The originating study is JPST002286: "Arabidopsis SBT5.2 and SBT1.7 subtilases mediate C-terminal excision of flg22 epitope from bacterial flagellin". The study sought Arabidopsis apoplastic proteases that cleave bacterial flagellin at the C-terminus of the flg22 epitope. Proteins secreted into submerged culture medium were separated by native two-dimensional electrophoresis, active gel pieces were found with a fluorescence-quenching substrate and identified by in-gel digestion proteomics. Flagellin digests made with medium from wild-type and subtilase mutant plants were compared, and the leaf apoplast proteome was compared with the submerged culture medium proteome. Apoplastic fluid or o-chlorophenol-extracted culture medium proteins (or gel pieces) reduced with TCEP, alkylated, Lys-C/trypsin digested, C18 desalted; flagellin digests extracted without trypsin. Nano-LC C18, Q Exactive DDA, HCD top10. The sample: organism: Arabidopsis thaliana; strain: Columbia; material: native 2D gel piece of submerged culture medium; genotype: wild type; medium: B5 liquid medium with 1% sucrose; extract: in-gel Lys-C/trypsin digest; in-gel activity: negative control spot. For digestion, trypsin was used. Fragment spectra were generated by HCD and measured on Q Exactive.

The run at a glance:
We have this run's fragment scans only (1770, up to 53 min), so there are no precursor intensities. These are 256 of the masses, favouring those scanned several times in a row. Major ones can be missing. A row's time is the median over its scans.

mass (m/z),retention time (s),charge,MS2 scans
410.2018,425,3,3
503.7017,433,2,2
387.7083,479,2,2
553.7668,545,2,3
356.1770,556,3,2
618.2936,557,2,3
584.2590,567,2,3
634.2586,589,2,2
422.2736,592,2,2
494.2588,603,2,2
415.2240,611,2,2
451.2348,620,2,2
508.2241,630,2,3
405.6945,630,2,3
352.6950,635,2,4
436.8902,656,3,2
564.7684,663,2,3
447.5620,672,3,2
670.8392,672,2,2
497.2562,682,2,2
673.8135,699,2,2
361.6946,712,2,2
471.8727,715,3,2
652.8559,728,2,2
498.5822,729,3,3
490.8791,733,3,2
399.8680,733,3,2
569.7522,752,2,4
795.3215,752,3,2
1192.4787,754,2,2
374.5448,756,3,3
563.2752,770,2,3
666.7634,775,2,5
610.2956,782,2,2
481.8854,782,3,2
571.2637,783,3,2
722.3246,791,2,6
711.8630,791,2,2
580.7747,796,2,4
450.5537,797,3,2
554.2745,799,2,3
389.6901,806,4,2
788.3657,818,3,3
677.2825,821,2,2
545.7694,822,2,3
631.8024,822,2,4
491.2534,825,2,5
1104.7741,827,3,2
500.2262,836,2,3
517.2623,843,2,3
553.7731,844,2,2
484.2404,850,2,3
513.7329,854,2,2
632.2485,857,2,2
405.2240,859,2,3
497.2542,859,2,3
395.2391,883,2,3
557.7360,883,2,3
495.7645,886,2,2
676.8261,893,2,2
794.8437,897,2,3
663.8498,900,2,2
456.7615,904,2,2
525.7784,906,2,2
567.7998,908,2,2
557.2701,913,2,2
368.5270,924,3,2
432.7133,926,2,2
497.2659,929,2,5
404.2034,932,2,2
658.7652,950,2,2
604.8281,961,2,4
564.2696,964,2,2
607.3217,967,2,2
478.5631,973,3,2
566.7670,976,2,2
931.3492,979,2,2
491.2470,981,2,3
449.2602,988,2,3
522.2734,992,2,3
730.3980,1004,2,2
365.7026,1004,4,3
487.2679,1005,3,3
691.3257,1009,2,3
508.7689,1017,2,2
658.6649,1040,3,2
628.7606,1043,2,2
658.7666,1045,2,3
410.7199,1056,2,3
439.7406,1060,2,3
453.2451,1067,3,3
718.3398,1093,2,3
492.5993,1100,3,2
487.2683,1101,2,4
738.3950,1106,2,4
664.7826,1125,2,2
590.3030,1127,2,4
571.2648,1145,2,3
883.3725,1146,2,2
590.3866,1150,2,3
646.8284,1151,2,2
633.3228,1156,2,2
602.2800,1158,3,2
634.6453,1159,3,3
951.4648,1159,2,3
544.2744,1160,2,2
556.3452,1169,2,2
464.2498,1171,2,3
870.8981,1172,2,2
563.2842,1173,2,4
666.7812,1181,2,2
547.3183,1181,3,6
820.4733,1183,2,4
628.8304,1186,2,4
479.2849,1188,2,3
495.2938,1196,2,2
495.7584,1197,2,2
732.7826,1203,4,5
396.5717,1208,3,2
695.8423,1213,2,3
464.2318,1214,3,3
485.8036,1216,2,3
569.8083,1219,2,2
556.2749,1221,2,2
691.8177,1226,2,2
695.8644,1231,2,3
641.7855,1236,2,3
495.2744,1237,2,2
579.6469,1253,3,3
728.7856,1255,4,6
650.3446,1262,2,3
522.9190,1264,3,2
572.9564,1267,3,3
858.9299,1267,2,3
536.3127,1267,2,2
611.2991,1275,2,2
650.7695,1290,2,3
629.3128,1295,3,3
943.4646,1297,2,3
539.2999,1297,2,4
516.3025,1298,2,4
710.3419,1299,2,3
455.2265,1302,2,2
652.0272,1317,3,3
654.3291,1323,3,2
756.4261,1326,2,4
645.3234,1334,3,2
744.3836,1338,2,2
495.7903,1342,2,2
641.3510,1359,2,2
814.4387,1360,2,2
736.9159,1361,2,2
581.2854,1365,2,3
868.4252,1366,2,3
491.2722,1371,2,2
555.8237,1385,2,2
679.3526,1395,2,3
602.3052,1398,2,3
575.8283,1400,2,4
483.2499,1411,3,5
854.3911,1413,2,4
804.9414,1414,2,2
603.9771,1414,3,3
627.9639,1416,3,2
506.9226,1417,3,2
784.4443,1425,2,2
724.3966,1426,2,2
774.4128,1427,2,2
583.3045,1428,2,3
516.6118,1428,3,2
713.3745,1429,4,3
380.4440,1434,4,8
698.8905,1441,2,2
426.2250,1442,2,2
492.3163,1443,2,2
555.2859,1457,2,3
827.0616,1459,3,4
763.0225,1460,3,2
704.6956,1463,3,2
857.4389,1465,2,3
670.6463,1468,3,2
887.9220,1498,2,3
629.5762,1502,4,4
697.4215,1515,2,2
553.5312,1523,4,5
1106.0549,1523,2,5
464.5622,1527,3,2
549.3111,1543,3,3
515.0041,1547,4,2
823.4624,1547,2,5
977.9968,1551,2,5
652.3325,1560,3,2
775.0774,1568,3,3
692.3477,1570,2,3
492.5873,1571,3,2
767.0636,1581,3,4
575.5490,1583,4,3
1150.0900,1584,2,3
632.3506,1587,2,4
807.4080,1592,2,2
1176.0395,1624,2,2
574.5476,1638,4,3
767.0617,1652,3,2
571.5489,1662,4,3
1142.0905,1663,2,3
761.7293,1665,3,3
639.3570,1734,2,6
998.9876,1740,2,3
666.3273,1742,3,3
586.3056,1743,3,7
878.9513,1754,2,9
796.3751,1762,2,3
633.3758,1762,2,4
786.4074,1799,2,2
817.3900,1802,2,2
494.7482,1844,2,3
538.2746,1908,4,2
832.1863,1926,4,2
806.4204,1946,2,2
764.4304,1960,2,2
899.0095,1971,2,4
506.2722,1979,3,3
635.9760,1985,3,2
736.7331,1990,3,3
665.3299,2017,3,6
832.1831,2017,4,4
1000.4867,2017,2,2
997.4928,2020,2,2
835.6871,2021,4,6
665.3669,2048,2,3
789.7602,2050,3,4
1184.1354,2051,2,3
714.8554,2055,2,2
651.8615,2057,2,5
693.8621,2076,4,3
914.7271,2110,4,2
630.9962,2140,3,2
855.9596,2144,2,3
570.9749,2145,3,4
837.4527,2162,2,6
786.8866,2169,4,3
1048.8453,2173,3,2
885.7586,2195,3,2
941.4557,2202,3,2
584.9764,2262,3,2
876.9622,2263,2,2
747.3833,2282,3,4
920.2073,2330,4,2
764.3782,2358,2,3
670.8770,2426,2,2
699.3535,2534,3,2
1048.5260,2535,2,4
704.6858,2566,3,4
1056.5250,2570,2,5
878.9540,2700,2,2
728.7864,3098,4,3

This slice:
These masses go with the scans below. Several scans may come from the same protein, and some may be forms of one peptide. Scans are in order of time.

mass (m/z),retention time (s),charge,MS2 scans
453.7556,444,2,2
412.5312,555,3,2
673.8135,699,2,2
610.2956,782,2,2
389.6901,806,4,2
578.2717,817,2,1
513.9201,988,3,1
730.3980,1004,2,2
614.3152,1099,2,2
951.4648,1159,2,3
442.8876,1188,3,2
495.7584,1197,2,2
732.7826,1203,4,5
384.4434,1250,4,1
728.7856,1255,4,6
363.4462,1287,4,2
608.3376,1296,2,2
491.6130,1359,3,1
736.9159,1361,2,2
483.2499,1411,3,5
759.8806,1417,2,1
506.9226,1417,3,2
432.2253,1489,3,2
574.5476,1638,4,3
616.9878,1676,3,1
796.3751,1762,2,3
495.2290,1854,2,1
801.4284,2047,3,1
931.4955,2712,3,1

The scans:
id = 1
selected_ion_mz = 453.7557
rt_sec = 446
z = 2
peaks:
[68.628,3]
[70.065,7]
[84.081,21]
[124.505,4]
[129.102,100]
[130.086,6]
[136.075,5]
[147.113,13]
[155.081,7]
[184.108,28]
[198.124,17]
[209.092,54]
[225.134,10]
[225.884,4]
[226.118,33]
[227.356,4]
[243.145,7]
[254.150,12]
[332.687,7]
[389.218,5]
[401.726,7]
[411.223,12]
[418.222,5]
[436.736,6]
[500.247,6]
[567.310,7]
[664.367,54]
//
Plausible peptides:
* NKPGVYTK	medium, 75%
* another sequence or form	very low, 25%
Protein: Trypsin (P00761, Sus scrofa), a common contaminant, if the peptide is right
Peaks accounted for: 129.102 (y1-H2O) | 664.367 (y6) | 226.118 (b2-NH3) | 84.081 (imm. K-NH3) | 147.113 (y1) | 254.150 (int(PGV)) | 411.223 (y3) | 225.134 (b2-H2O) | 567.310 (y5) | 243.145 (b2) | 332.687 (y6 2+) | 70.065 (imm. P) | 130.086 (y1-NH3) | 136.075 (imm. Y)

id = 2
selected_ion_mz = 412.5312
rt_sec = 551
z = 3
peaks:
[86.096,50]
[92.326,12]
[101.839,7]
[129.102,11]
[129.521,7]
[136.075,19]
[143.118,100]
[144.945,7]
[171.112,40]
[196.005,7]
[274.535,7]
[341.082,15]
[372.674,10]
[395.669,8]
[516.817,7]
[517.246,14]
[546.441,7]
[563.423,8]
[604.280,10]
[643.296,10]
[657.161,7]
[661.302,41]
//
Plausible peptides:
* AVLGSM(+15.99)GSNNNR	fairly high, 90%
Protein: Probable protein phosphatase 2C 68 (PP2C68, Q84JD5, Arabidopsis thaliana)
Peaks accounted for: 143.118 (a2) | 86.096 (imm. L/I) | 661.302 (y6) | 171.112 (b2) | 517.246 (y4) | 604.280 (y5) | 643.296 (y6-H2O) | 395.669 (y7-H2O 2+)

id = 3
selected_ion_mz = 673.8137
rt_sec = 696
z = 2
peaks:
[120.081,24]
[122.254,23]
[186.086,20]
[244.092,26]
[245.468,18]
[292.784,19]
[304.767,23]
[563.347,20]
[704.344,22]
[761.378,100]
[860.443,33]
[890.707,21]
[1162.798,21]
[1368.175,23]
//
Plausible peptides:
* GDANEVGASVDNAK	fairly high, 90%
Protein: Glucan endo-1,3-beta-glucosidase 7 (At4g34480, Q9M069, Arabidopsis thaliana)
Peaks accounted for: 761.378 (y8) | 860.443 (y9) | 244.092 (b3) | 704.344 (y7) | 186.086 (int(AN))

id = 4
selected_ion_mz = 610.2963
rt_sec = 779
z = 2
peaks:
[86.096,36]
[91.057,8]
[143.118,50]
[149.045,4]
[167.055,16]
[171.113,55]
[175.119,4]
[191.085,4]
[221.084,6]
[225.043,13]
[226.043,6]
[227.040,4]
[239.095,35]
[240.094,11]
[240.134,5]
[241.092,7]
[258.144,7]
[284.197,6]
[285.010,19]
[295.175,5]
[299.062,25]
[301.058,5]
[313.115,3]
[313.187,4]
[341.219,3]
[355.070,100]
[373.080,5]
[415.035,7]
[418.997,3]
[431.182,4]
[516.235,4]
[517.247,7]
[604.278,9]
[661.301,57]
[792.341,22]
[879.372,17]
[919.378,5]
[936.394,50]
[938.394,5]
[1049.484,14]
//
Compared with scan 2, this peptide measures about 15.99 Da lighter. Shared peaks include scan 2's b2, y4, y5 and y6.
Plausible peptides:
* AVLGSMGSNNNR	high, 99%
Protein: Probable protein phosphatase 2C 68 (PP2C68, Q84JD5, Arabidopsis thaliana)
Peaks accounted for: 661.301 (y6) | 171.113 (b2) | 143.118 (a2) | 936.394 (y9) | 86.096 (imm. L/I) | 792.341 (y7) | 879.372 (y8) | 1049.484 (y10) | 604.278 (y5) | 258.144 (int(LGS)) | 517.247 (y4) | 284.197 (b3) | 240.134 (int(LGS-H2O)) | 516.235 (y10-H2O 2+) | 431.182 (y8-H2O 2+) | 175.119 (y1) | 341.219 (b4)

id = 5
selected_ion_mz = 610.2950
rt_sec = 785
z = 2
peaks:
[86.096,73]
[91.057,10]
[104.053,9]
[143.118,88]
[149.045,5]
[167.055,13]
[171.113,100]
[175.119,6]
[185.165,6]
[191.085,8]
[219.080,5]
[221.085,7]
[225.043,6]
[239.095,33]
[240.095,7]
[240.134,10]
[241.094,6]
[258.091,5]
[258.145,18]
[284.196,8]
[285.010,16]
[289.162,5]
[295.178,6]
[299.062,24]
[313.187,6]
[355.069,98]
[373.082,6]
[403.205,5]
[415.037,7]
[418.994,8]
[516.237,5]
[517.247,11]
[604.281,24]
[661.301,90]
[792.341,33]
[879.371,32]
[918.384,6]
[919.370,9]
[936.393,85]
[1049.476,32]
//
The same precursor as scan 4 and at about the same time. Recurring here: that scan's y1, y4, y5, y6, y7, y8, y9 and y10.
Plausible peptides:
* AVLGSMGSNNNR	high, 99%
Protein: Probable protein phosphatase 2C 68 (PP2C68, Q84JD5, Arabidopsis thaliana)
Peaks accounted for: 171.113 (b2) | 661.301 (y6) | 143.118 (a2) | 936.393 (y9) | 86.096 (imm. L/I) | 792.341 (y7) | 879.371 (y8) | 1049.476 (y10) | 604.281 (y5) | 258.145 (int(LGS)) | 517.247 (y4) | 240.134 (int(LGS-H2O)) | 104.053 (imm. M) | 919.370 (y9-NH3) | 284.196 (b3) | 191.085 (int(SM-CO)) | 918.384 (y9-H2O) | 175.119 (y1) | 516.237 (y10-H2O 2+) | 403.205 (y3) | 219.080 (int(SM)) | 289.162 (y2)

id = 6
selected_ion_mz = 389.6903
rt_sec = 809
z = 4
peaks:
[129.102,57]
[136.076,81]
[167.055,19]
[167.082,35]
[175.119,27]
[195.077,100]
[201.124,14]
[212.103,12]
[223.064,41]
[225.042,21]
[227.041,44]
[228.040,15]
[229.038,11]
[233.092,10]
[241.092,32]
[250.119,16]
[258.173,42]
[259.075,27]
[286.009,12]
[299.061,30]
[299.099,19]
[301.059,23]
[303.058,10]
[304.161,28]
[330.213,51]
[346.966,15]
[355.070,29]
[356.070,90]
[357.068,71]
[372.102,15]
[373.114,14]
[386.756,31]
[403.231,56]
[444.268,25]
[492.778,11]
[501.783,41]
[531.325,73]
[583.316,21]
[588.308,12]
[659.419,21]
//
Plausible peptides:
* EM(+15.99)NYDDLKKVER	high, 99%
Protein: Probable protein phosphatase 2C 68 (PP2C68, Q84JD5, Arabidopsis thaliana)
Peaks accounted for: 136.076 (imm. Y) | 531.325 (y4) | 403.231 (y3) | 330.213 (y5 2+) | 258.173 (y6 3+) | 501.783 (y8 2+) | 386.756 (y6 2+) | 304.161 (y2) | 175.119 (y1) | 259.075 (b2-H2O) | 444.268 (y7 2+) | 583.316 (y9 2+) | 659.419 (y5) | 373.114 (b3-H2O) | 492.778 (y8-H2O 2+)

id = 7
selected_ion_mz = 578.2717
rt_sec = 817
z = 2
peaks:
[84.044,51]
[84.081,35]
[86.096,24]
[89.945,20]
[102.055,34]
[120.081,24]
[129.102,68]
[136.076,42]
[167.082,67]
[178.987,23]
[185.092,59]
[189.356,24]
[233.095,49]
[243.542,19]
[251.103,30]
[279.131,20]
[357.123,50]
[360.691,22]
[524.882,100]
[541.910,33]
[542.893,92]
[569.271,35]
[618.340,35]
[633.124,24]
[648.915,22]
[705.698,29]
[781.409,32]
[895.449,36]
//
Plausible peptides:
* EMNYDDLKK	fairly high, 85%
* another sequence or form	very low, 15%
Protein: Probable protein phosphatase 2C 68 (PP2C68, Q84JD5, Arabidopsis thaliana)
Peaks accounted for: 129.102 (y1-H2O) | 84.044 (imm. E-H2O) | 357.123 (b3-H2O) | 233.095 (a2) | 136.076 (imm. Y) | 895.449 (y7) | 618.340 (y5) | 569.271 (parent-H2O 2+) | 84.081 (imm. K-NH3) | 102.055 (a1) | 781.409 (y6) | 86.096 (imm. L/I)

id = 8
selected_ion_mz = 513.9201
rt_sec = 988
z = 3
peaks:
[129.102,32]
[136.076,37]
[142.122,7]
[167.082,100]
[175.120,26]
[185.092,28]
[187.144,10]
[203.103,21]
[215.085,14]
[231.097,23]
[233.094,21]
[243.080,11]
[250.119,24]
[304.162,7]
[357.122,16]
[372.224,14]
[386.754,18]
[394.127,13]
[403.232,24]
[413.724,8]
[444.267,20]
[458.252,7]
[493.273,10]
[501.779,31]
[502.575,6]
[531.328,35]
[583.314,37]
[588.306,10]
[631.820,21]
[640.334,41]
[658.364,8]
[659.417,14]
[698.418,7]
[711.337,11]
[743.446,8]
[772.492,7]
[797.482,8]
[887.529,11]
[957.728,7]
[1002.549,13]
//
Against scan 6, the neutral mass is about 15.99 Da lighter. Shared peaks include that scan's y2, y3, y4, y5, y6 2+, y7 2+, y8 2+ and y9 2+.
Plausible peptides:
* EMNYDDLKKVER	high, 99%
Protein: Probable protein phosphatase 2C 68 (PP2C68, Q84JD5, Arabidopsis thaliana)
Peaks accounted for: 640.334 (y10 2+) | 583.314 (y9 2+) | 136.076 (imm. Y) | 531.328 (y4) | 501.779 (y8 2+) | 175.120 (y1) | 403.232 (y3) | 233.094 (a2) | 631.820 (y10-NH3 2+) | 444.267 (y7 2+) | 386.754 (y6 2+) | 357.122 (b3-H2O) | 659.417 (y5) | 1002.549 (y8) | 243.080 (b2-H2O) | 887.529 (y7) | 493.273 (y8-NH3 2+) | 772.492 (y6) | 304.162 (y2)

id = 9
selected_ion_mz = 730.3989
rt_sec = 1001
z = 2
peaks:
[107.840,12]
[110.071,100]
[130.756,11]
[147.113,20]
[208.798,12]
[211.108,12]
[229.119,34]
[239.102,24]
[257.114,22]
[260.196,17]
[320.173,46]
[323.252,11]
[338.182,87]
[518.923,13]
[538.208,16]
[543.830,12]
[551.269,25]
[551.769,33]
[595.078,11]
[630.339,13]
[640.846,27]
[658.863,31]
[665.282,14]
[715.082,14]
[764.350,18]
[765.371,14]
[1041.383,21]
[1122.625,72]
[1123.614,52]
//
Plausible peptides:
* SLHPDDSHIVVLK	high, 99%
Protein: Probable protein phosphatase 2C 68 (PP2C68, Q84JD5, Arabidopsis thaliana) (or a close relative)
Peaks accounted for: 110.071 (imm. H) | 338.182 (b3) | 1122.625 (y10) | 320.173 (b3-H2O) | 551.769 (b10 2+ 13C) | 551.269 (b10 2+) | 147.113 (y1) | 260.196 (y2) | 665.282 (b6) | 630.339 (y11 2+)

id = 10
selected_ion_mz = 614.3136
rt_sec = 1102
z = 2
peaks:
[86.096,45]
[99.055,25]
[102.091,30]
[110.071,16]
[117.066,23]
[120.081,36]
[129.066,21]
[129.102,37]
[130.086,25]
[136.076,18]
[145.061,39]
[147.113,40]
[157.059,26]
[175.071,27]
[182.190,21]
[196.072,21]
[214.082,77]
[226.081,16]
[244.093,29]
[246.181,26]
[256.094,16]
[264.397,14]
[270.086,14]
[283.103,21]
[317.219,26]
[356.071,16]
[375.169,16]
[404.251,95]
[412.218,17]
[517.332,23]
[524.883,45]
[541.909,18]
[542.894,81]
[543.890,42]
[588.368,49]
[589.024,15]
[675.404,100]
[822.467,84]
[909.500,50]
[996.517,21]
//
Plausible peptides:
* GSSSSFSAISAVK	high, 99%
Protein: Pathogenesis-related protein 1 (At1g50060, Q9LPM7, Arabidopsis thaliana)
Peaks accounted for: 675.404 (y7) | 404.251 (y4) | 822.467 (y8) | 214.082 (b3-H2O) | 909.500 (y9) | 588.368 (y6) | 86.096 (imm. L/I) | 147.113 (y1) | 145.061 (b2) | 129.102 (y1-H2O) | 120.081 (imm. F) | 175.071 (int(SS)) | 317.219 (y3) | 157.059 (int(SS-H2O)) | 246.181 (y2) | 130.086 (y1-NH3) | 117.066 (a2) | 517.332 (y5) | 996.517 (y10)

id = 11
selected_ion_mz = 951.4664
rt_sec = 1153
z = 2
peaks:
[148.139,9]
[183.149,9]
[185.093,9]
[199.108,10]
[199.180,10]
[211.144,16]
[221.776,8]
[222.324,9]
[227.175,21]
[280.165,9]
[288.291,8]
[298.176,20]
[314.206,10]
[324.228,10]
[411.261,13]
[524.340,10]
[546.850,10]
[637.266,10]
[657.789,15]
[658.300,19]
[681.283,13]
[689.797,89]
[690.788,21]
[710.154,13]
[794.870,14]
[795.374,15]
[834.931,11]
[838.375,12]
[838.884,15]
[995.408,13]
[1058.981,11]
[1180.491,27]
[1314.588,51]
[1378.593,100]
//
Plausible peptides:
* ILSPLPTGQEQAM(+15.99)C(+57.02)QGR	fairly high, 90%
Protein: Late embryogenesis abundant (LEA) protein-like protein (At5g60530, A0A654GCX5, Arabidopsis thaliana)
Peaks accounted for: 1378.593 (y12) | 689.797 (y12 2+) | 1314.588 (y12-CH4SO) | 1180.491 (y10) | 227.175 (b2) | 298.176 (int(LSP)) | 211.144 (int(PL)) | 795.374 (y14 2+ 13C) | 838.884 (y15 2+ 13C) | 794.870 (y14 2+) | 995.408 (y8) | 411.261 (b4) | 681.283 (y12-NH3 2+) | 838.375 (y15 2+) | 524.340 (b5) | 314.206 (b3) | 199.108 (int(PT)) | 199.180 (a2) | 280.165 (int(LSP-H2O)) | 183.149 (int(PL-CO)) | 185.093 (int(SP))

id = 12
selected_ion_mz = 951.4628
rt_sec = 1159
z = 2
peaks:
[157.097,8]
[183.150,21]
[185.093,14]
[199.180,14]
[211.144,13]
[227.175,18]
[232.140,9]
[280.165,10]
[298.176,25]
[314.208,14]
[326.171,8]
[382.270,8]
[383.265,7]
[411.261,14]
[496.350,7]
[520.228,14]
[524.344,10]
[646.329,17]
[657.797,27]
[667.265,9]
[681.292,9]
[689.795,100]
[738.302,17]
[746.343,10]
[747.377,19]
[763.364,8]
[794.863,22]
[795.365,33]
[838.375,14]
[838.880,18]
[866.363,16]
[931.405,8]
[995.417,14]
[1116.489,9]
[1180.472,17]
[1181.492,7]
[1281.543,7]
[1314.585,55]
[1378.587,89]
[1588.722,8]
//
Same precursor as scan 11 and at about the same time. The peaks in common include that scan's b3, b4, b5, y10, y12, y12 2+, y14 2+ and y15 2+.
Plausible peptides:
* ILSPLPTGQEQAM(+15.99)C(+57.02)QGR	high, 99%
Protein: Late embryogenesis abundant (LEA) protein-like protein (At5g60530, A0A654GCX5, Arabidopsis thaliana)
Peaks accounted for: 689.795 (y12 2+) | 1378.587 (y12) | 1314.585 (y12-CH4SO) | 795.365 (y14 2+ 13C) | 657.797 (y12-CH4SO 2+) | 298.176 (int(LSP)) | 794.863 (y14 2+) | 183.150 (int(PL-CO)) | 838.880 (y15 2+ 13C) | 227.175 (b2) | 738.302 (y6) | 1180.472 (y10) | 866.363 (y7) | 314.208 (b3) | 838.375 (y15 2+) | 520.228 (y4) | 411.261 (b4) | 185.093 (int(SP)) | 199.180 (a2) | 211.144 (int(PL)) | 280.165 (int(LSP-H2O)) | 524.344 (b5) | 746.343 (y13 2+) | 232.140 (y2) | 667.265 (y5) | 1116.489 (y10-CH4SO) | 681.292 (y12-NH3 2+) | 157.097 (int(SP-CO)) | 1588.722 (y14) | 931.405 (y8-CH4SO) | 496.350 (a5) | 383.265 (a4) | 1281.543 (y11)

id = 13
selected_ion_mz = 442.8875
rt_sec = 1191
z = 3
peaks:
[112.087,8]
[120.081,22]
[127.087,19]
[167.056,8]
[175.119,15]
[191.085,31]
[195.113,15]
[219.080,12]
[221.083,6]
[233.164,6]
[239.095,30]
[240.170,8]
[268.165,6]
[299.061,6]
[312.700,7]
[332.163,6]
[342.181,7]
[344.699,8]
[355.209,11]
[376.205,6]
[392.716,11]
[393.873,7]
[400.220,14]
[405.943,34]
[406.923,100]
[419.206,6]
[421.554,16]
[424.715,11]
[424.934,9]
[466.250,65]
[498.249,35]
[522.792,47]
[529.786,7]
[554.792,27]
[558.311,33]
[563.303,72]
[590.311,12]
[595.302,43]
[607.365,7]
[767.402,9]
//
Plausible peptides:
* M(+15.99)ALFC(+57.02)LRPM(+15.99)R	high, 99%
Protein: Probable protein phosphatase 2C 68 (PP2C68, Q84JD5, Arabidopsis thaliana)
Peaks accounted for: 466.250 (y7-CH4SO 2+) | 522.792 (y8-CH4SO 2+) | 498.249 (y7 2+) | 558.311 (y9-CH4SO 2+) | 191.085 (a2) | 554.792 (y8 2+) | 120.081 (imm. F) | 421.554 (parent-CH4SO 3+) | 175.119 (y1) | 219.080 (b2) | 590.311 (y9 2+) | 424.715 (y6 2+) | 392.716 (y6-CH4SO 2+) | 355.209 (y3-CH4SO) | 112.087 (imm. R-NH3) | 344.699 (y5 2+) | 393.873 (y9 3+) | 312.700 (y5-CH4SO 2+) | 332.163 (b3) | 268.165 (b3-CH4SO) | 419.206 (y3)

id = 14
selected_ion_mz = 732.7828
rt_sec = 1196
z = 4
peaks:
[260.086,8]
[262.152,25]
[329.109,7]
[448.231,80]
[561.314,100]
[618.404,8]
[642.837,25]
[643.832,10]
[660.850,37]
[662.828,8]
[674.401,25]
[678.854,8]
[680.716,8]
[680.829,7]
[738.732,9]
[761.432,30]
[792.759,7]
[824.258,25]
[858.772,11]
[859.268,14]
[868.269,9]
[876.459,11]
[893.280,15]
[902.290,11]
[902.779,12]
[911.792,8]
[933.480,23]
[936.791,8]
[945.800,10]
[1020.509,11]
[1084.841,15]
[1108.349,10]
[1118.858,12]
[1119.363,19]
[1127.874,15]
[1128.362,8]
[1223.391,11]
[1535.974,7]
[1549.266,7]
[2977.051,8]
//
Plausible peptides:
* M(+15.99)NRDDDDDDDHDGDSSSSGDSLLWSR	fairly high, 90%
Protein: Probable protein phosphatase 2C 68 (PP2C68, Q84JD5, Arabidopsis thaliana)
Peaks accounted for: 561.314 (y4) | 448.231 (y3) | 761.432 (y6) | 674.401 (y5) | 262.152 (y2) | 824.258 (b14 2+) | 933.480 (y8) | 1119.363 (b21-NH3 2+) | 1127.874 (b21 2+) | 859.268 (b15-NH3 2+) | 902.779 (b16-NH3 2+) | 1118.858 (b21-H2O 2+) | 858.772 (b15-H2O 2+) | 1020.509 (y9) | 902.290 (b16-H2O 2+) | 876.459 (y7) | 1223.391 (b10) | 945.800 (b17-H2O 2+) | 1108.349 (b9) | 260.086 (int(GDS)) | 680.716 (b11 2+)

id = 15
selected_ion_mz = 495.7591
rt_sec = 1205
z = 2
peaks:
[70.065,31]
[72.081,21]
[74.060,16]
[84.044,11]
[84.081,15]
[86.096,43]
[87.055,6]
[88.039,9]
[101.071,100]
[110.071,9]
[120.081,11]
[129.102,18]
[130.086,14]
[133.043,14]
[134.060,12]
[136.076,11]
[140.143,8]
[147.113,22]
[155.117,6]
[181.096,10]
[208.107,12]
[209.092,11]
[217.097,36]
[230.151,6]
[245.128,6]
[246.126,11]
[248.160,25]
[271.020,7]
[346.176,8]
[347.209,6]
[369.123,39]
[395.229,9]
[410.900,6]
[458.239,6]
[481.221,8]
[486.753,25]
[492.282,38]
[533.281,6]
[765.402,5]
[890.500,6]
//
Plausible peptides:
* QPC(+57.02)LPFTK	fairly high, 95%
Protein: Heparanase-like protein 3 (At5g34940, Q9FZP1, Arabidopsis thaliana)
Peaks accounted for: 101.071 (a1) | 86.096 (imm. L/I) | 369.123 (b3-NH3) | 492.282 (y4) | 70.065 (imm. P) | 248.160 (y2) | 486.753 (parent-H2O 2+) | 147.113 (y1) | 129.102 (y1-H2O) | 74.060 (imm. T) | 84.081 (imm. K-NH3) | 130.086 (y1-NH3) | 133.043 (imm. C(cam)) | 208.107 (b2-H2O) | 84.044 (imm. Q-NH3) | 209.092 (b2-NH3) | 120.081 (imm. F) | 395.229 (y3) | 481.221 (b4-H2O) | 346.176 (int(PFT)) | 230.151 (y2-H2O) | 245.128 (int(PF)) | 765.402 (y6)

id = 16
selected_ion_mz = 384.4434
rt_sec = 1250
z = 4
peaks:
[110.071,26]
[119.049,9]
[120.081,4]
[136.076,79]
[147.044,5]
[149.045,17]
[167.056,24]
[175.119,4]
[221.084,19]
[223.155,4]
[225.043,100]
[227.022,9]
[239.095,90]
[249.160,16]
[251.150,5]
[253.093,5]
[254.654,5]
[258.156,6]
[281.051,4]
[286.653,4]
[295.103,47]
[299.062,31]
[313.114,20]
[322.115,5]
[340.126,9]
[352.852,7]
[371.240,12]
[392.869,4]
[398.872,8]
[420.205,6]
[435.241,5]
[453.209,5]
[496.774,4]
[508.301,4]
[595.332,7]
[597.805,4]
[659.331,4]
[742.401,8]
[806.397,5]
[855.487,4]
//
Plausible peptides:
* YISDHLFSHLM(+15.99)R	high, 99%
Protein: Probable protein phosphatase 2C 68 (PP2C68, Q84JD5, Arabidopsis thaliana)
Peaks accounted for: 136.076 (imm. Y) | 110.071 (imm. H) | 249.160 (a2) | 371.240 (y3-CH4SO) | 340.126 (int(SDH)) | 742.401 (y6-CH4SO) | 595.332 (y5-CH4SO) | 352.852 (y8 3+) | 420.205 (y10 3+) | 258.156 (y2-CH4SO) | 435.241 (y3) | 453.209 (int(ISDH)) | 322.115 (int(SDH-H2O)) | 254.654 (y4-CH4SO 2+) | 806.397 (y6) | 855.487 (y7-CH4SO) | 175.119 (y1) | 120.081 (imm. F) | 508.301 (y4-CH4SO) | 286.653 (y4 2+) | 659.331 (y5)

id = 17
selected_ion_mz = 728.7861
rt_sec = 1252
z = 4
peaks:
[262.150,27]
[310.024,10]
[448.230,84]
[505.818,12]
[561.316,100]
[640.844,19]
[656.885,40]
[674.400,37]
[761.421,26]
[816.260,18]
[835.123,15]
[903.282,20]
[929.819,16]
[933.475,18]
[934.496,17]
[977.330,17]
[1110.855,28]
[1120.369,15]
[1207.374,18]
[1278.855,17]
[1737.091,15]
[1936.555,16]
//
Relative to scan 14, this peptide measures about 15.99 Da lighter. Recurring here: scan 14's y2, y3, y4, y5, y6 and y8. Moved by the same mass, divided by the ion's charge: scan 14's b14 2+ to 816.260.
Plausible peptides:
* MNRDDDDDDDHDGDSSSSGDSLLWSR	fairly high, 90%
Protein: Probable protein phosphatase 2C 68 (PP2C68, Q84JD5, Arabidopsis thaliana)
Peaks accounted for: 561.316 (y4) | 448.230 (y3) | 674.400 (y5) | 1110.855 (b21-H2O 2+) | 262.150 (y2) | 761.421 (y6) | 903.282 (b16 2+) | 816.260 (b14 2+) | 933.475 (y8) | 1207.374 (b10) | 977.330 (b8)

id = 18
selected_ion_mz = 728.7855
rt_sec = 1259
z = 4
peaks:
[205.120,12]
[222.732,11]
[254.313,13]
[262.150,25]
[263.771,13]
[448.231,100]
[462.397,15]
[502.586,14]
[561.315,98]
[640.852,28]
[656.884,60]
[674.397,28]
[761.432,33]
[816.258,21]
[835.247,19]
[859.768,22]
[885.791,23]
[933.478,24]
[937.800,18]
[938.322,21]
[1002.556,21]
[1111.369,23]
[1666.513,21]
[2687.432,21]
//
Same precursor as scan 17 and at about the same time. Recurring here: that scan's b14 2+, y2, y3, y4, y5, y6 and y8.
Plausible peptides:
* MNRDDDDDDDHDGDSSSSGDSLLWSR	fairly high, 90%
Protein: Probable protein phosphatase 2C 68 (PP2C68, Q84JD5, Arabidopsis thaliana)
Peaks accounted for: 448.231 (y3) | 561.315 (y4) | 761.432 (y6) | 674.397 (y5) | 262.150 (y2) | 933.478 (y8) | 859.768 (b15 2+) | 816.258 (b14 2+) | 937.800 (b17-H2O 2+)

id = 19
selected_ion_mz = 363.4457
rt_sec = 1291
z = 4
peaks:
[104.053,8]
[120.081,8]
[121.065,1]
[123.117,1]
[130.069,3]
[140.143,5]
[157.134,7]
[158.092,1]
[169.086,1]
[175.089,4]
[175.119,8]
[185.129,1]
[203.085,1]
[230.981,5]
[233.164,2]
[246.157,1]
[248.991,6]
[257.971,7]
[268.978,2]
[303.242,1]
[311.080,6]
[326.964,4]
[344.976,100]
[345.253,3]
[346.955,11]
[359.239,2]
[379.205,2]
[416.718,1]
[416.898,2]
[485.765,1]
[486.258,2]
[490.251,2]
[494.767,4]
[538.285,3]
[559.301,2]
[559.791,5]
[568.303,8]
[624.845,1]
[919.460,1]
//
Plausible peptides:
* MALFC(+57.02)LRPMRR	medium, 70%
* another sequence or form	very low, 30%
Protein: Probable protein phosphatase 2C 68 (PP2C68, Q84JD5, Arabidopsis thaliana), if the peptide is right
Peaks accounted for: 104.053 (imm. M) | 175.119 (y1) | 120.081 (imm. F) | 568.303 (y8 2+) | 559.791 (y8-NH3 2+) | 175.089 (a2) | 494.767 (y7 2+) | 379.205 (y8 3+) | 416.898 (y9 3+) | 203.085 (b2) | 624.845 (y9 2+) | 158.092 (y1-NH3)

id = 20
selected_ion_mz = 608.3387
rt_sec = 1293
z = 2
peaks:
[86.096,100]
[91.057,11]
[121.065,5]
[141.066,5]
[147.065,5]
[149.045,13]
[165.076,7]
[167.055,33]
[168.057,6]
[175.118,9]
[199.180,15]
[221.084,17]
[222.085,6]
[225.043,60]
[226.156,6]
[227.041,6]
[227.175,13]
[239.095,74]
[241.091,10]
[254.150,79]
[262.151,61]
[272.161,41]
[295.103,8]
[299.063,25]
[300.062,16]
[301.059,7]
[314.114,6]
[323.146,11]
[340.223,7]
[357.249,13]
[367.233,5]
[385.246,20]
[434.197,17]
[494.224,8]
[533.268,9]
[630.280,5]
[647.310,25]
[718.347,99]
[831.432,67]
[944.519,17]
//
Plausible peptides:
* GTLLIANVGDSR	high, 99%
Protein: Probable protein phosphatase 2C 68 (PP2C68, Q84JD5, Arabidopsis thaliana)
Peaks accounted for: 86.096 (imm. L/I) | 718.347 (y7) | 254.150 (b3-H2O) | 831.432 (y8) | 262.151 (y2) | 272.161 (b3) | 647.310 (y6) | 385.246 (b4) | 944.519 (y9) | 434.197 (y4) | 199.180 (int(LL-CO)) | 227.175 (int(LL)) | 357.249 (a4) | 175.118 (y1) | 533.268 (y5) | 630.280 (y6-NH3) | 141.066 (b2-H2O) | 367.233 (b4-H2O)

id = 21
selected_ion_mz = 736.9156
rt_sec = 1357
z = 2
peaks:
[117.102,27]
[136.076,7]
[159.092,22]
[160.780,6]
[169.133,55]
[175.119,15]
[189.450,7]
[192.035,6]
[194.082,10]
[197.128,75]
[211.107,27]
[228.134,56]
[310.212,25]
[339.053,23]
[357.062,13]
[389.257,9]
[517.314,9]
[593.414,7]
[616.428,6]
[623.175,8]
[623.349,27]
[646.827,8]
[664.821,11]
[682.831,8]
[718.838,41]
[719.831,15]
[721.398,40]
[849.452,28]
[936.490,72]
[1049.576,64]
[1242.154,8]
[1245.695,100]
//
Plausible peptides:
* VQPVISQGFGATIR	high, 99%
Protein: Endochitinase EP3 (EP3, Q9M2U5, Arabidopsis thaliana)
Peaks accounted for: 1245.695 (y12) | 197.128 (int(PV)) | 936.490 (y9) | 1049.576 (y10) | 228.134 (b2) | 169.133 (int(PV-CO)) | 721.398 (y7) | 849.452 (y8) | 211.107 (b2-NH3) | 623.349 (y12 2+) | 310.212 (int(PVI)) | 175.119 (y1) | 517.314 (y5)

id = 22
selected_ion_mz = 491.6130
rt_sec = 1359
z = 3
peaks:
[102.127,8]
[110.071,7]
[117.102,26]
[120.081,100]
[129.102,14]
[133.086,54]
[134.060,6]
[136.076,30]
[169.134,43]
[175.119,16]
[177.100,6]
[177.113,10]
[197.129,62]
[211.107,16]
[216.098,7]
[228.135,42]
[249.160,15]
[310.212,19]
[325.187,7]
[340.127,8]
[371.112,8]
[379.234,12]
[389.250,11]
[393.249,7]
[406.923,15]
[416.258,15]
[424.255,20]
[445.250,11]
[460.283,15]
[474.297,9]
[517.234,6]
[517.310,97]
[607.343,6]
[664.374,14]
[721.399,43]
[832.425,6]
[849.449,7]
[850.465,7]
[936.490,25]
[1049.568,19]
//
The same neutral mass as scan 21, at another charge and at about the same time. Shared peaks include that scan's b2, y1, y5, y7, y8, y9 and y10.
Plausible peptides:
* VQPVISQGFGATIR	high, 99%
Protein: Endochitinase EP3 (EP3, Q9M2U5, Arabidopsis thaliana)
Peaks accounted for: 120.081 (imm. F) | 517.310 (y5) | 197.129 (int(PV)) | 721.399 (y7) | 169.134 (int(PV-CO)) | 228.135 (b2) | 936.490 (y9) | 424.255 (b4) | 310.212 (int(PVI)) | 1049.568 (y10) | 211.107 (b2-NH3) | 175.119 (y1) | 460.283 (y4) | 664.374 (y6) | 389.250 (y3) | 216.098 (int(SQ)) | 325.187 (b3) | 849.449 (y8) | 832.425 (y8-NH3) | 607.343 (b6-NH3)

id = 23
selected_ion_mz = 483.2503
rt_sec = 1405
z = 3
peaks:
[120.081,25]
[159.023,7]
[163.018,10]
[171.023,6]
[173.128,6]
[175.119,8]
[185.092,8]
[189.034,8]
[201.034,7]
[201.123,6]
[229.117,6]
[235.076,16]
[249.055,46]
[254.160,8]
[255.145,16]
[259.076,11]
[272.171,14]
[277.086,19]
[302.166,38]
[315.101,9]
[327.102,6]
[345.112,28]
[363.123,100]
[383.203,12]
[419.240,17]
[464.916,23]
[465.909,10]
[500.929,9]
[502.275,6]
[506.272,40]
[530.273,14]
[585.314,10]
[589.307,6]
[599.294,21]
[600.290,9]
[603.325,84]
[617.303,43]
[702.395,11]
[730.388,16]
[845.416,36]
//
Plausible peptides:
* RPEFSLDPSFPR	high, 99%
Protein: Probable protein phosphatase 2C 68 (PP2C68, Q84JD5, Arabidopsis thaliana)
Peaks accounted for: 603.325 (y5) | 617.303 (b5) | 506.272 (y4) | 302.166 (y5 2+) | 845.416 (b7) | 120.081 (imm. F) | 599.294 (b5-H2O) | 419.240 (y3) | 255.145 (y2-NH3) | 730.388 (b6) | 530.273 (b4) | 272.171 (y2) | 383.203 (b3) | 702.395 (a6) | 585.314 (y5-H2O) | 175.119 (y1) | 254.160 (b2) | 185.092 (int(PS)) | 502.275 (a4) | 589.307 (a5) | 229.117 (int(LD)) | 173.128 (int(SL-CO)) | 201.123 (int(SL))

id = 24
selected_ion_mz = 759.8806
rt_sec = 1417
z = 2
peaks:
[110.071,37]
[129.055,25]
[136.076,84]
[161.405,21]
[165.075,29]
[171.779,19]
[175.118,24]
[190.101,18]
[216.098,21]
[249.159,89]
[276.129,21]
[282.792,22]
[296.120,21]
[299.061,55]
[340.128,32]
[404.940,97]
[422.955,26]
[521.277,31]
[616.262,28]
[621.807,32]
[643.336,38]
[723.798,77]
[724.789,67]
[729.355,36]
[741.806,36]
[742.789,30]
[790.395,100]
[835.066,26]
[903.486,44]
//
Compared with scan 16, the neutral mass is about 16.00 Da lighter. Recurring here: scan 16's y1. Shifted by that mass: that scan's y5 to 643.336, y6 to 790.395.
Plausible peptides:
* YISDHLFSHLMR	fairly high, 90%
Protein: Probable protein phosphatase 2C 68 (PP2C68, Q84JD5, Arabidopsis thaliana)
Peaks accounted for: 790.395 (y6) | 249.159 (a2) | 136.076 (imm. Y) | 903.486 (y7) | 643.336 (y5) | 110.071 (imm. H) | 729.355 (b6) | 621.807 (y10 2+) | 616.262 (b5) | 175.118 (y1)

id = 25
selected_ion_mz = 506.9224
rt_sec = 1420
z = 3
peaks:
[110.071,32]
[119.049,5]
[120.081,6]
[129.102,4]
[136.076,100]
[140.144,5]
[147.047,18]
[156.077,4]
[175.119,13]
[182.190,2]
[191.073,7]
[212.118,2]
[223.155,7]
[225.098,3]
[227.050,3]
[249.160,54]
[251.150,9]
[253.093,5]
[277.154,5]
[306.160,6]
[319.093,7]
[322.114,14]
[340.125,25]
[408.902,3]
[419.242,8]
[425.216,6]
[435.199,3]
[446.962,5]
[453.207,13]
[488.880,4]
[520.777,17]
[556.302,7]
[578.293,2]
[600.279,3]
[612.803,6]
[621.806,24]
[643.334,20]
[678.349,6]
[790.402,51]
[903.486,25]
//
Same neutral mass as scan 24, at another charge and at about the same time. Shared peaks include scan 24's y1, y5, y6, y7 and y10 2+.
Plausible peptides:
* YISDHLFSHLMR	high, 99%
Protein: Probable protein phosphatase 2C 68 (PP2C68, Q84JD5, Arabidopsis thaliana)
Peaks accounted for: 136.076 (imm. Y) | 249.160 (a2) | 790.402 (y6) | 110.071 (imm. H) | 340.125 (int(SDH)) | 903.486 (y7) | 621.806 (y10 2+) | 643.334 (y5) | 520.777 (y8 2+) | 322.114 (int(SDH-H2O)) | 175.119 (y1) | 453.207 (int(ISDH)) | 251.150 (int(HL)) | 419.242 (y3) | 556.302 (y4) | 223.155 (int(HL-CO)) | 678.349 (y11 2+) | 612.803 (y10-H2O 2+) | 306.160 (y2) | 120.081 (imm. F) | 253.093 (int(DH)) | 277.154 (b2) | 225.098 (int(SH)) | 578.293 (y9 2+)

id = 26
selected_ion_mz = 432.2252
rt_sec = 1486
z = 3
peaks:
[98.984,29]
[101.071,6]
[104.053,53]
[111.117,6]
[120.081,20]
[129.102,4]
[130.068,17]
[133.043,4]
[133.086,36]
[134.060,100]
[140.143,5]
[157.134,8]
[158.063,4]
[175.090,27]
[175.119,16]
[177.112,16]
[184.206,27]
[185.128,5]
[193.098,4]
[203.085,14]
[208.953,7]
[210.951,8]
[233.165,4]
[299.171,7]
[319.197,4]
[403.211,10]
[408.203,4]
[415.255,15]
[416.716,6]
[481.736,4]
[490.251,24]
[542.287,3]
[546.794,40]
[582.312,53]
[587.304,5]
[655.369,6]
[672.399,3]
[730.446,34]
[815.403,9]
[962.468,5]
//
Plausible peptides:
* MALFC(+57.02)LRPMR	high, 99%
Protein: Probable protein phosphatase 2C 68 (PP2C68, Q84JD5, Arabidopsis thaliana)
Peaks accounted for: 104.053 (imm. M) | 582.312 (y9 2+) | 546.794 (y8 2+) | 175.090 (a2) | 490.251 (y7 2+) | 120.081 (imm. F) | 175.119 (y1) | 203.085 (b2) | 403.211 (y3) | 815.403 (y6-NH3) | 157.134 (int(AL-CO)) | 416.716 (y6 2+) | 655.369 (y5-NH3) | 962.468 (y7-NH3) | 185.128 (int(AL)) | 408.203 (y6-NH3 2+) | 481.736 (y7-NH3 2+) | 133.043 (imm. C(cam)) | 672.399 (y5) | 542.287 (y4-NH3)

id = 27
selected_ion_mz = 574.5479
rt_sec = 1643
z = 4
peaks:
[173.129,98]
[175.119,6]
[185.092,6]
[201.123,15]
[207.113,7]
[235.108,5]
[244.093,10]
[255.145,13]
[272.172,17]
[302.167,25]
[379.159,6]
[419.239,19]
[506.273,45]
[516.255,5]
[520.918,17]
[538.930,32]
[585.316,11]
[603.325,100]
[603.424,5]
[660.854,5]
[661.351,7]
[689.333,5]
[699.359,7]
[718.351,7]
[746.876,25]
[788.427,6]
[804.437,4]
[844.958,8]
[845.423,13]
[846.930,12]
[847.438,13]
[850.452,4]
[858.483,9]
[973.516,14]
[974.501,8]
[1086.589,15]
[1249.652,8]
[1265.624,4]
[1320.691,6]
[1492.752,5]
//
Compared with scan 23, the neutral mass is about 847.43 Da heavier. The peaks in common include that scan's y1, y2, y3, y4, y5 and y5 2+.
Plausible peptides:
* SIGDAYLKRPEFSLDPSFPR	fairly high, 90%
Protein: Probable protein phosphatase 2C 68 (PP2C68, Q84JD5, Arabidopsis thaliana)
Peaks accounted for: 603.325 (y5) | 173.129 (a2) | 506.273 (y4) | 302.167 (y5 2+) | 419.239 (y3) | 272.172 (y2) | 201.123 (b2) | 847.438 (b15 2+ 13C) | 255.145 (y2-NH3) | 846.930 (b15 2+) | 585.316 (y5-H2O) | 244.093 (int(GDA)) | 844.958 (y14 2+) | 718.351 (y6) | 207.113 (int(AY-CO)) | 788.427 (y13 2+) | 185.092 (int(PS)) | 175.119 (y1) | 235.108 (int(AY))

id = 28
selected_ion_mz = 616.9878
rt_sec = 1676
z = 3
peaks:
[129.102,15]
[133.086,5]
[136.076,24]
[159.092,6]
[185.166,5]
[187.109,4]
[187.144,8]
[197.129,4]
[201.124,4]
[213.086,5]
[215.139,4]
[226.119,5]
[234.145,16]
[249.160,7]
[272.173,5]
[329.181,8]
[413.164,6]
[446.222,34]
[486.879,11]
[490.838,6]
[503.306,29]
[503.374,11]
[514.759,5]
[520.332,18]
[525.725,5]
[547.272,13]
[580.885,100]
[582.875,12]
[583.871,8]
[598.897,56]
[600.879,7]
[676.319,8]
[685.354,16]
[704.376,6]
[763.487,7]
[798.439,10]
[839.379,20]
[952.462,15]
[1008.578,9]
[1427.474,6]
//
Plausible peptides:
* IGGTLQDIVIYETPDSK	high, 99%
Protein: Heparanase-like protein 3 (At5g34940, Q9FZP1, Arabidopsis thaliana)
Peaks accounted for: 446.222 (y4) | 136.076 (imm. Y) | 839.379 (y7) | 685.354 (b7) | 234.145 (y2) | 129.102 (y1-H2O) | 952.462 (y8) | 547.272 (y5) | 798.439 (b8) | 329.181 (b4) | 676.319 (y6)

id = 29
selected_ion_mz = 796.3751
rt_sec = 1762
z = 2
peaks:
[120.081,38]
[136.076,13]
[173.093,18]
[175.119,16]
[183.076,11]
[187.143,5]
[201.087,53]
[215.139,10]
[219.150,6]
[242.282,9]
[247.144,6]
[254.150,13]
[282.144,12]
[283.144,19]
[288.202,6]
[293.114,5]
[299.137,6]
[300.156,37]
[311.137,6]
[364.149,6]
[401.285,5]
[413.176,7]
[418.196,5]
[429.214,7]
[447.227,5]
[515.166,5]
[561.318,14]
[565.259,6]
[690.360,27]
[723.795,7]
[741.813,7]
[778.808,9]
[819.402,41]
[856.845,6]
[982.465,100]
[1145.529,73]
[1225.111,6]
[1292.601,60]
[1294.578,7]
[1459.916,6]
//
Plausible peptides:
* EAVFYYEEC(+57.02)ILR	high, 99%
Protein: Putative cysteine-rich receptor-like protein kinase 9 (CRK9, O65469, Arabidopsis thaliana) (or a close relative)
Peaks accounted for: 982.465 (y7) | 1145.529 (y8) | 1292.601 (y9) | 201.087 (b2) | 819.402 (y6) | 120.081 (imm. F) | 300.156 (b3) | 690.360 (y5) | 283.144 (int(FY-CO)) | 173.093 (a2) | 175.119 (y1) | 561.318 (y4) | 136.076 (imm. Y) | 282.144 (b3-H2O) | 183.076 (b2-H2O) | 429.214 (b4-H2O) | 219.150 (int(VF-CO)) | 247.144 (int(VF)) | 311.137 (int(FY)) | 288.202 (y2) | 293.114 (int(YE)) | 447.227 (b4) | 401.285 (y3)

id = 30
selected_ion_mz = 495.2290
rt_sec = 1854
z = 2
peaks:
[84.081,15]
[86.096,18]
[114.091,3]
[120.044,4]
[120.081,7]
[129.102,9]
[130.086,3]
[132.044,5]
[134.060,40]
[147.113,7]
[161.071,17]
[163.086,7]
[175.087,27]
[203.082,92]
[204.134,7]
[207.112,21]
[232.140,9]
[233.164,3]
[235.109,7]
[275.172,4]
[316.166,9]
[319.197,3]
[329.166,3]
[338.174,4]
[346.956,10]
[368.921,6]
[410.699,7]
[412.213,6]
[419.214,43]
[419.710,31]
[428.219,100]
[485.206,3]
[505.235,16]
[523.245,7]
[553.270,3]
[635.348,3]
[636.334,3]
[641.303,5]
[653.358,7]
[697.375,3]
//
Plausible peptides: no reliable match

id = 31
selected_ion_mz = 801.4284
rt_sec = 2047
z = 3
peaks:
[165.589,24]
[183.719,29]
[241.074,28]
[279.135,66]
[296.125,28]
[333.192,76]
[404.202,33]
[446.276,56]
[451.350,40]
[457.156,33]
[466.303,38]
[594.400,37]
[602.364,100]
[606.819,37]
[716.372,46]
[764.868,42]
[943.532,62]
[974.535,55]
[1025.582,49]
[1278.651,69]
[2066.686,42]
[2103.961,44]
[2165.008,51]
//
Plausible peptides:
* TC(+57.02)GLKPLIAAVGSC(+57.02)C(+57.02)LVGVIWK	fairly high, 90%
Protein: Probable protein phosphatase 2C 68 (PP2C68, Q84JD5, Arabidopsis thaliana)
Peaks accounted for: 602.364 (y5) | 333.192 (y2) | 446.276 (y3) | 1025.582 (b10) | 466.303 (int(PLIAA))

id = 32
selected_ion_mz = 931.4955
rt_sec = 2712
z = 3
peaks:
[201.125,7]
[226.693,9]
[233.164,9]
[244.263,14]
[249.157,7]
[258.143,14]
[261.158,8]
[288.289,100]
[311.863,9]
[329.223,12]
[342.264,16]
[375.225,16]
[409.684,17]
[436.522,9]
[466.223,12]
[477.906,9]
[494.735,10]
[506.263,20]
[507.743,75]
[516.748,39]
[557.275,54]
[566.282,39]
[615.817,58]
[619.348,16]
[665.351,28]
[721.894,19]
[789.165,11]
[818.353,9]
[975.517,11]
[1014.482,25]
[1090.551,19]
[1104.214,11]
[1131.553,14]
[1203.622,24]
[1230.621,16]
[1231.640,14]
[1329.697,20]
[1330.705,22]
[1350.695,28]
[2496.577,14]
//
Plausible peptides:
* RFFHDDITVVVIFIDNELLMVEK	high, 99%
Protein: Probable protein phosphatase 2C 68 (PP2C68, Q84JD5, Arabidopsis thaliana)
Peaks accounted for: 507.743 (b8-H2O 2+) | 615.817 (b10 2+) | 557.275 (b9-H2O 2+) | 566.282 (b9 2+) | 516.748 (b8 2+) | 665.351 (b11 2+) | 1350.695 (y11) | 1014.482 (b8-H2O) | 1203.622 (y10) | 1330.705 (b11 13C) | 506.263 (y4) | 1329.697 (b11) | 1090.551 (y9) | 721.894 (b12 2+) | 409.684 (b6 2+) | 1230.621 (b10) | 375.225 (y3) | 619.348 (y5) | 258.143 (y2-H2O) | 1131.553 (b9) | 466.223 (b7 2+) | 975.517 (y8) | 818.353 (b6) | 233.164 (int(IF-CO)) | 261.158 (int(IF)) | 201.125 (int(TV))

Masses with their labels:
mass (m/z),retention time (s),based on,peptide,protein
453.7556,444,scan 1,NKPGVYTK (uncertain),"Trypsin (P00761) of Sus scrofa, a contaminant, if the peptide is right"
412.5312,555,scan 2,AVLGSM(+15.99)GSNNNR,PP2C68
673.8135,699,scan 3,GDANEVGASVDNAK,At4g34480
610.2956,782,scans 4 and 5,AVLGSMGSNNNR,PP2C68
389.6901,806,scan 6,EM(+15.99)NYDDLKKVER,PP2C68
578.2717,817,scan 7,EMNYDDLKK,PP2C68
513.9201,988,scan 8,EMNYDDLKKVER,PP2C68
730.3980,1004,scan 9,SLHPDDSHIVVLK,PP2C68 (or a close relative)
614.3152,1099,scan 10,GSSSSFSAISAVK,Pathogenesis-related protein 1 (Q9LPM7)
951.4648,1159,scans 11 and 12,ILSPLPTGQEQAM(+15.99)C(+57.02)QGR,Late embryogenesis abundant (LEA) protein-like protein (A0A654GCX5)
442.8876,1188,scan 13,M(+15.99)ALFC(+57.02)LRPM(+15.99)R,PP2C68
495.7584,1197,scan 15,QPC(+57.02)LPFTK,At5g34940
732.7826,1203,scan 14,M(+15.99)NRDDDDDDDHDGDSSSSGDSLLWSR,PP2C68
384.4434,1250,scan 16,YISDHLFSHLM(+15.99)R,PP2C68
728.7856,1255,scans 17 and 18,MNRDDDDDDDHDGDSSSSGDSLLWSR,PP2C68
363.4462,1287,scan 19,MALFC(+57.02)LRPMRR (uncertain),"PP2C68, if the peptide is right"
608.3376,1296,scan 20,GTLLIANVGDSR,PP2C68
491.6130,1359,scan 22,VQPVISQGFGATIR,EP3
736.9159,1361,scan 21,VQPVISQGFGATIR,EP3
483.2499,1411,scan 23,RPEFSLDPSFPR,PP2C68
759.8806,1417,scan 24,YISDHLFSHLMR,PP2C68
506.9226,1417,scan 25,YISDHLFSHLMR,PP2C68
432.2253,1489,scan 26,MALFC(+57.02)LRPMR,PP2C68
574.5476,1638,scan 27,SIGDAYLKRPEFSLDPSFPR,PP2C68
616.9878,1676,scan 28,IGGTLQDIVIYETPDSK,At5g34940
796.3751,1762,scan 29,EAVFYYEEC(+57.02)ILR,CRK9 (or a close relative)
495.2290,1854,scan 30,unknown,-
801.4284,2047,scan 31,TC(+57.02)GLKPLIAAVGSC(+57.02)C(+57.02)LVGVIWK,PP2C68
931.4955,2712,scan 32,RFFHDDITVVVIFIDNELLMVEK,PP2C68

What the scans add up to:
- Scans 2, 4, 5, 6, 7, 8, 9, 13, 14, 16, 17, 18, 20, 23, 24, 25, 26, 27, 31 and 32: 12 peptides of Probable protein phosphatase 2C 68 (PP2C68, Q84JD5, Arabidopsis thaliana). These scans cover residues 8-17, 22-47, 97-108, 139-184, 210-222, 237-256, 331-342 and 346-368 of its 393 residues. 1 of the peptides could also come from a close relative. Scan 19 may belong here too.
- Scans 15 and 28: 2 peptides of Heparanase-like protein 3 (At5g34940, Q9FZP1, Arabidopsis thaliana). These scans cover residues 97-121 of its 536 residues.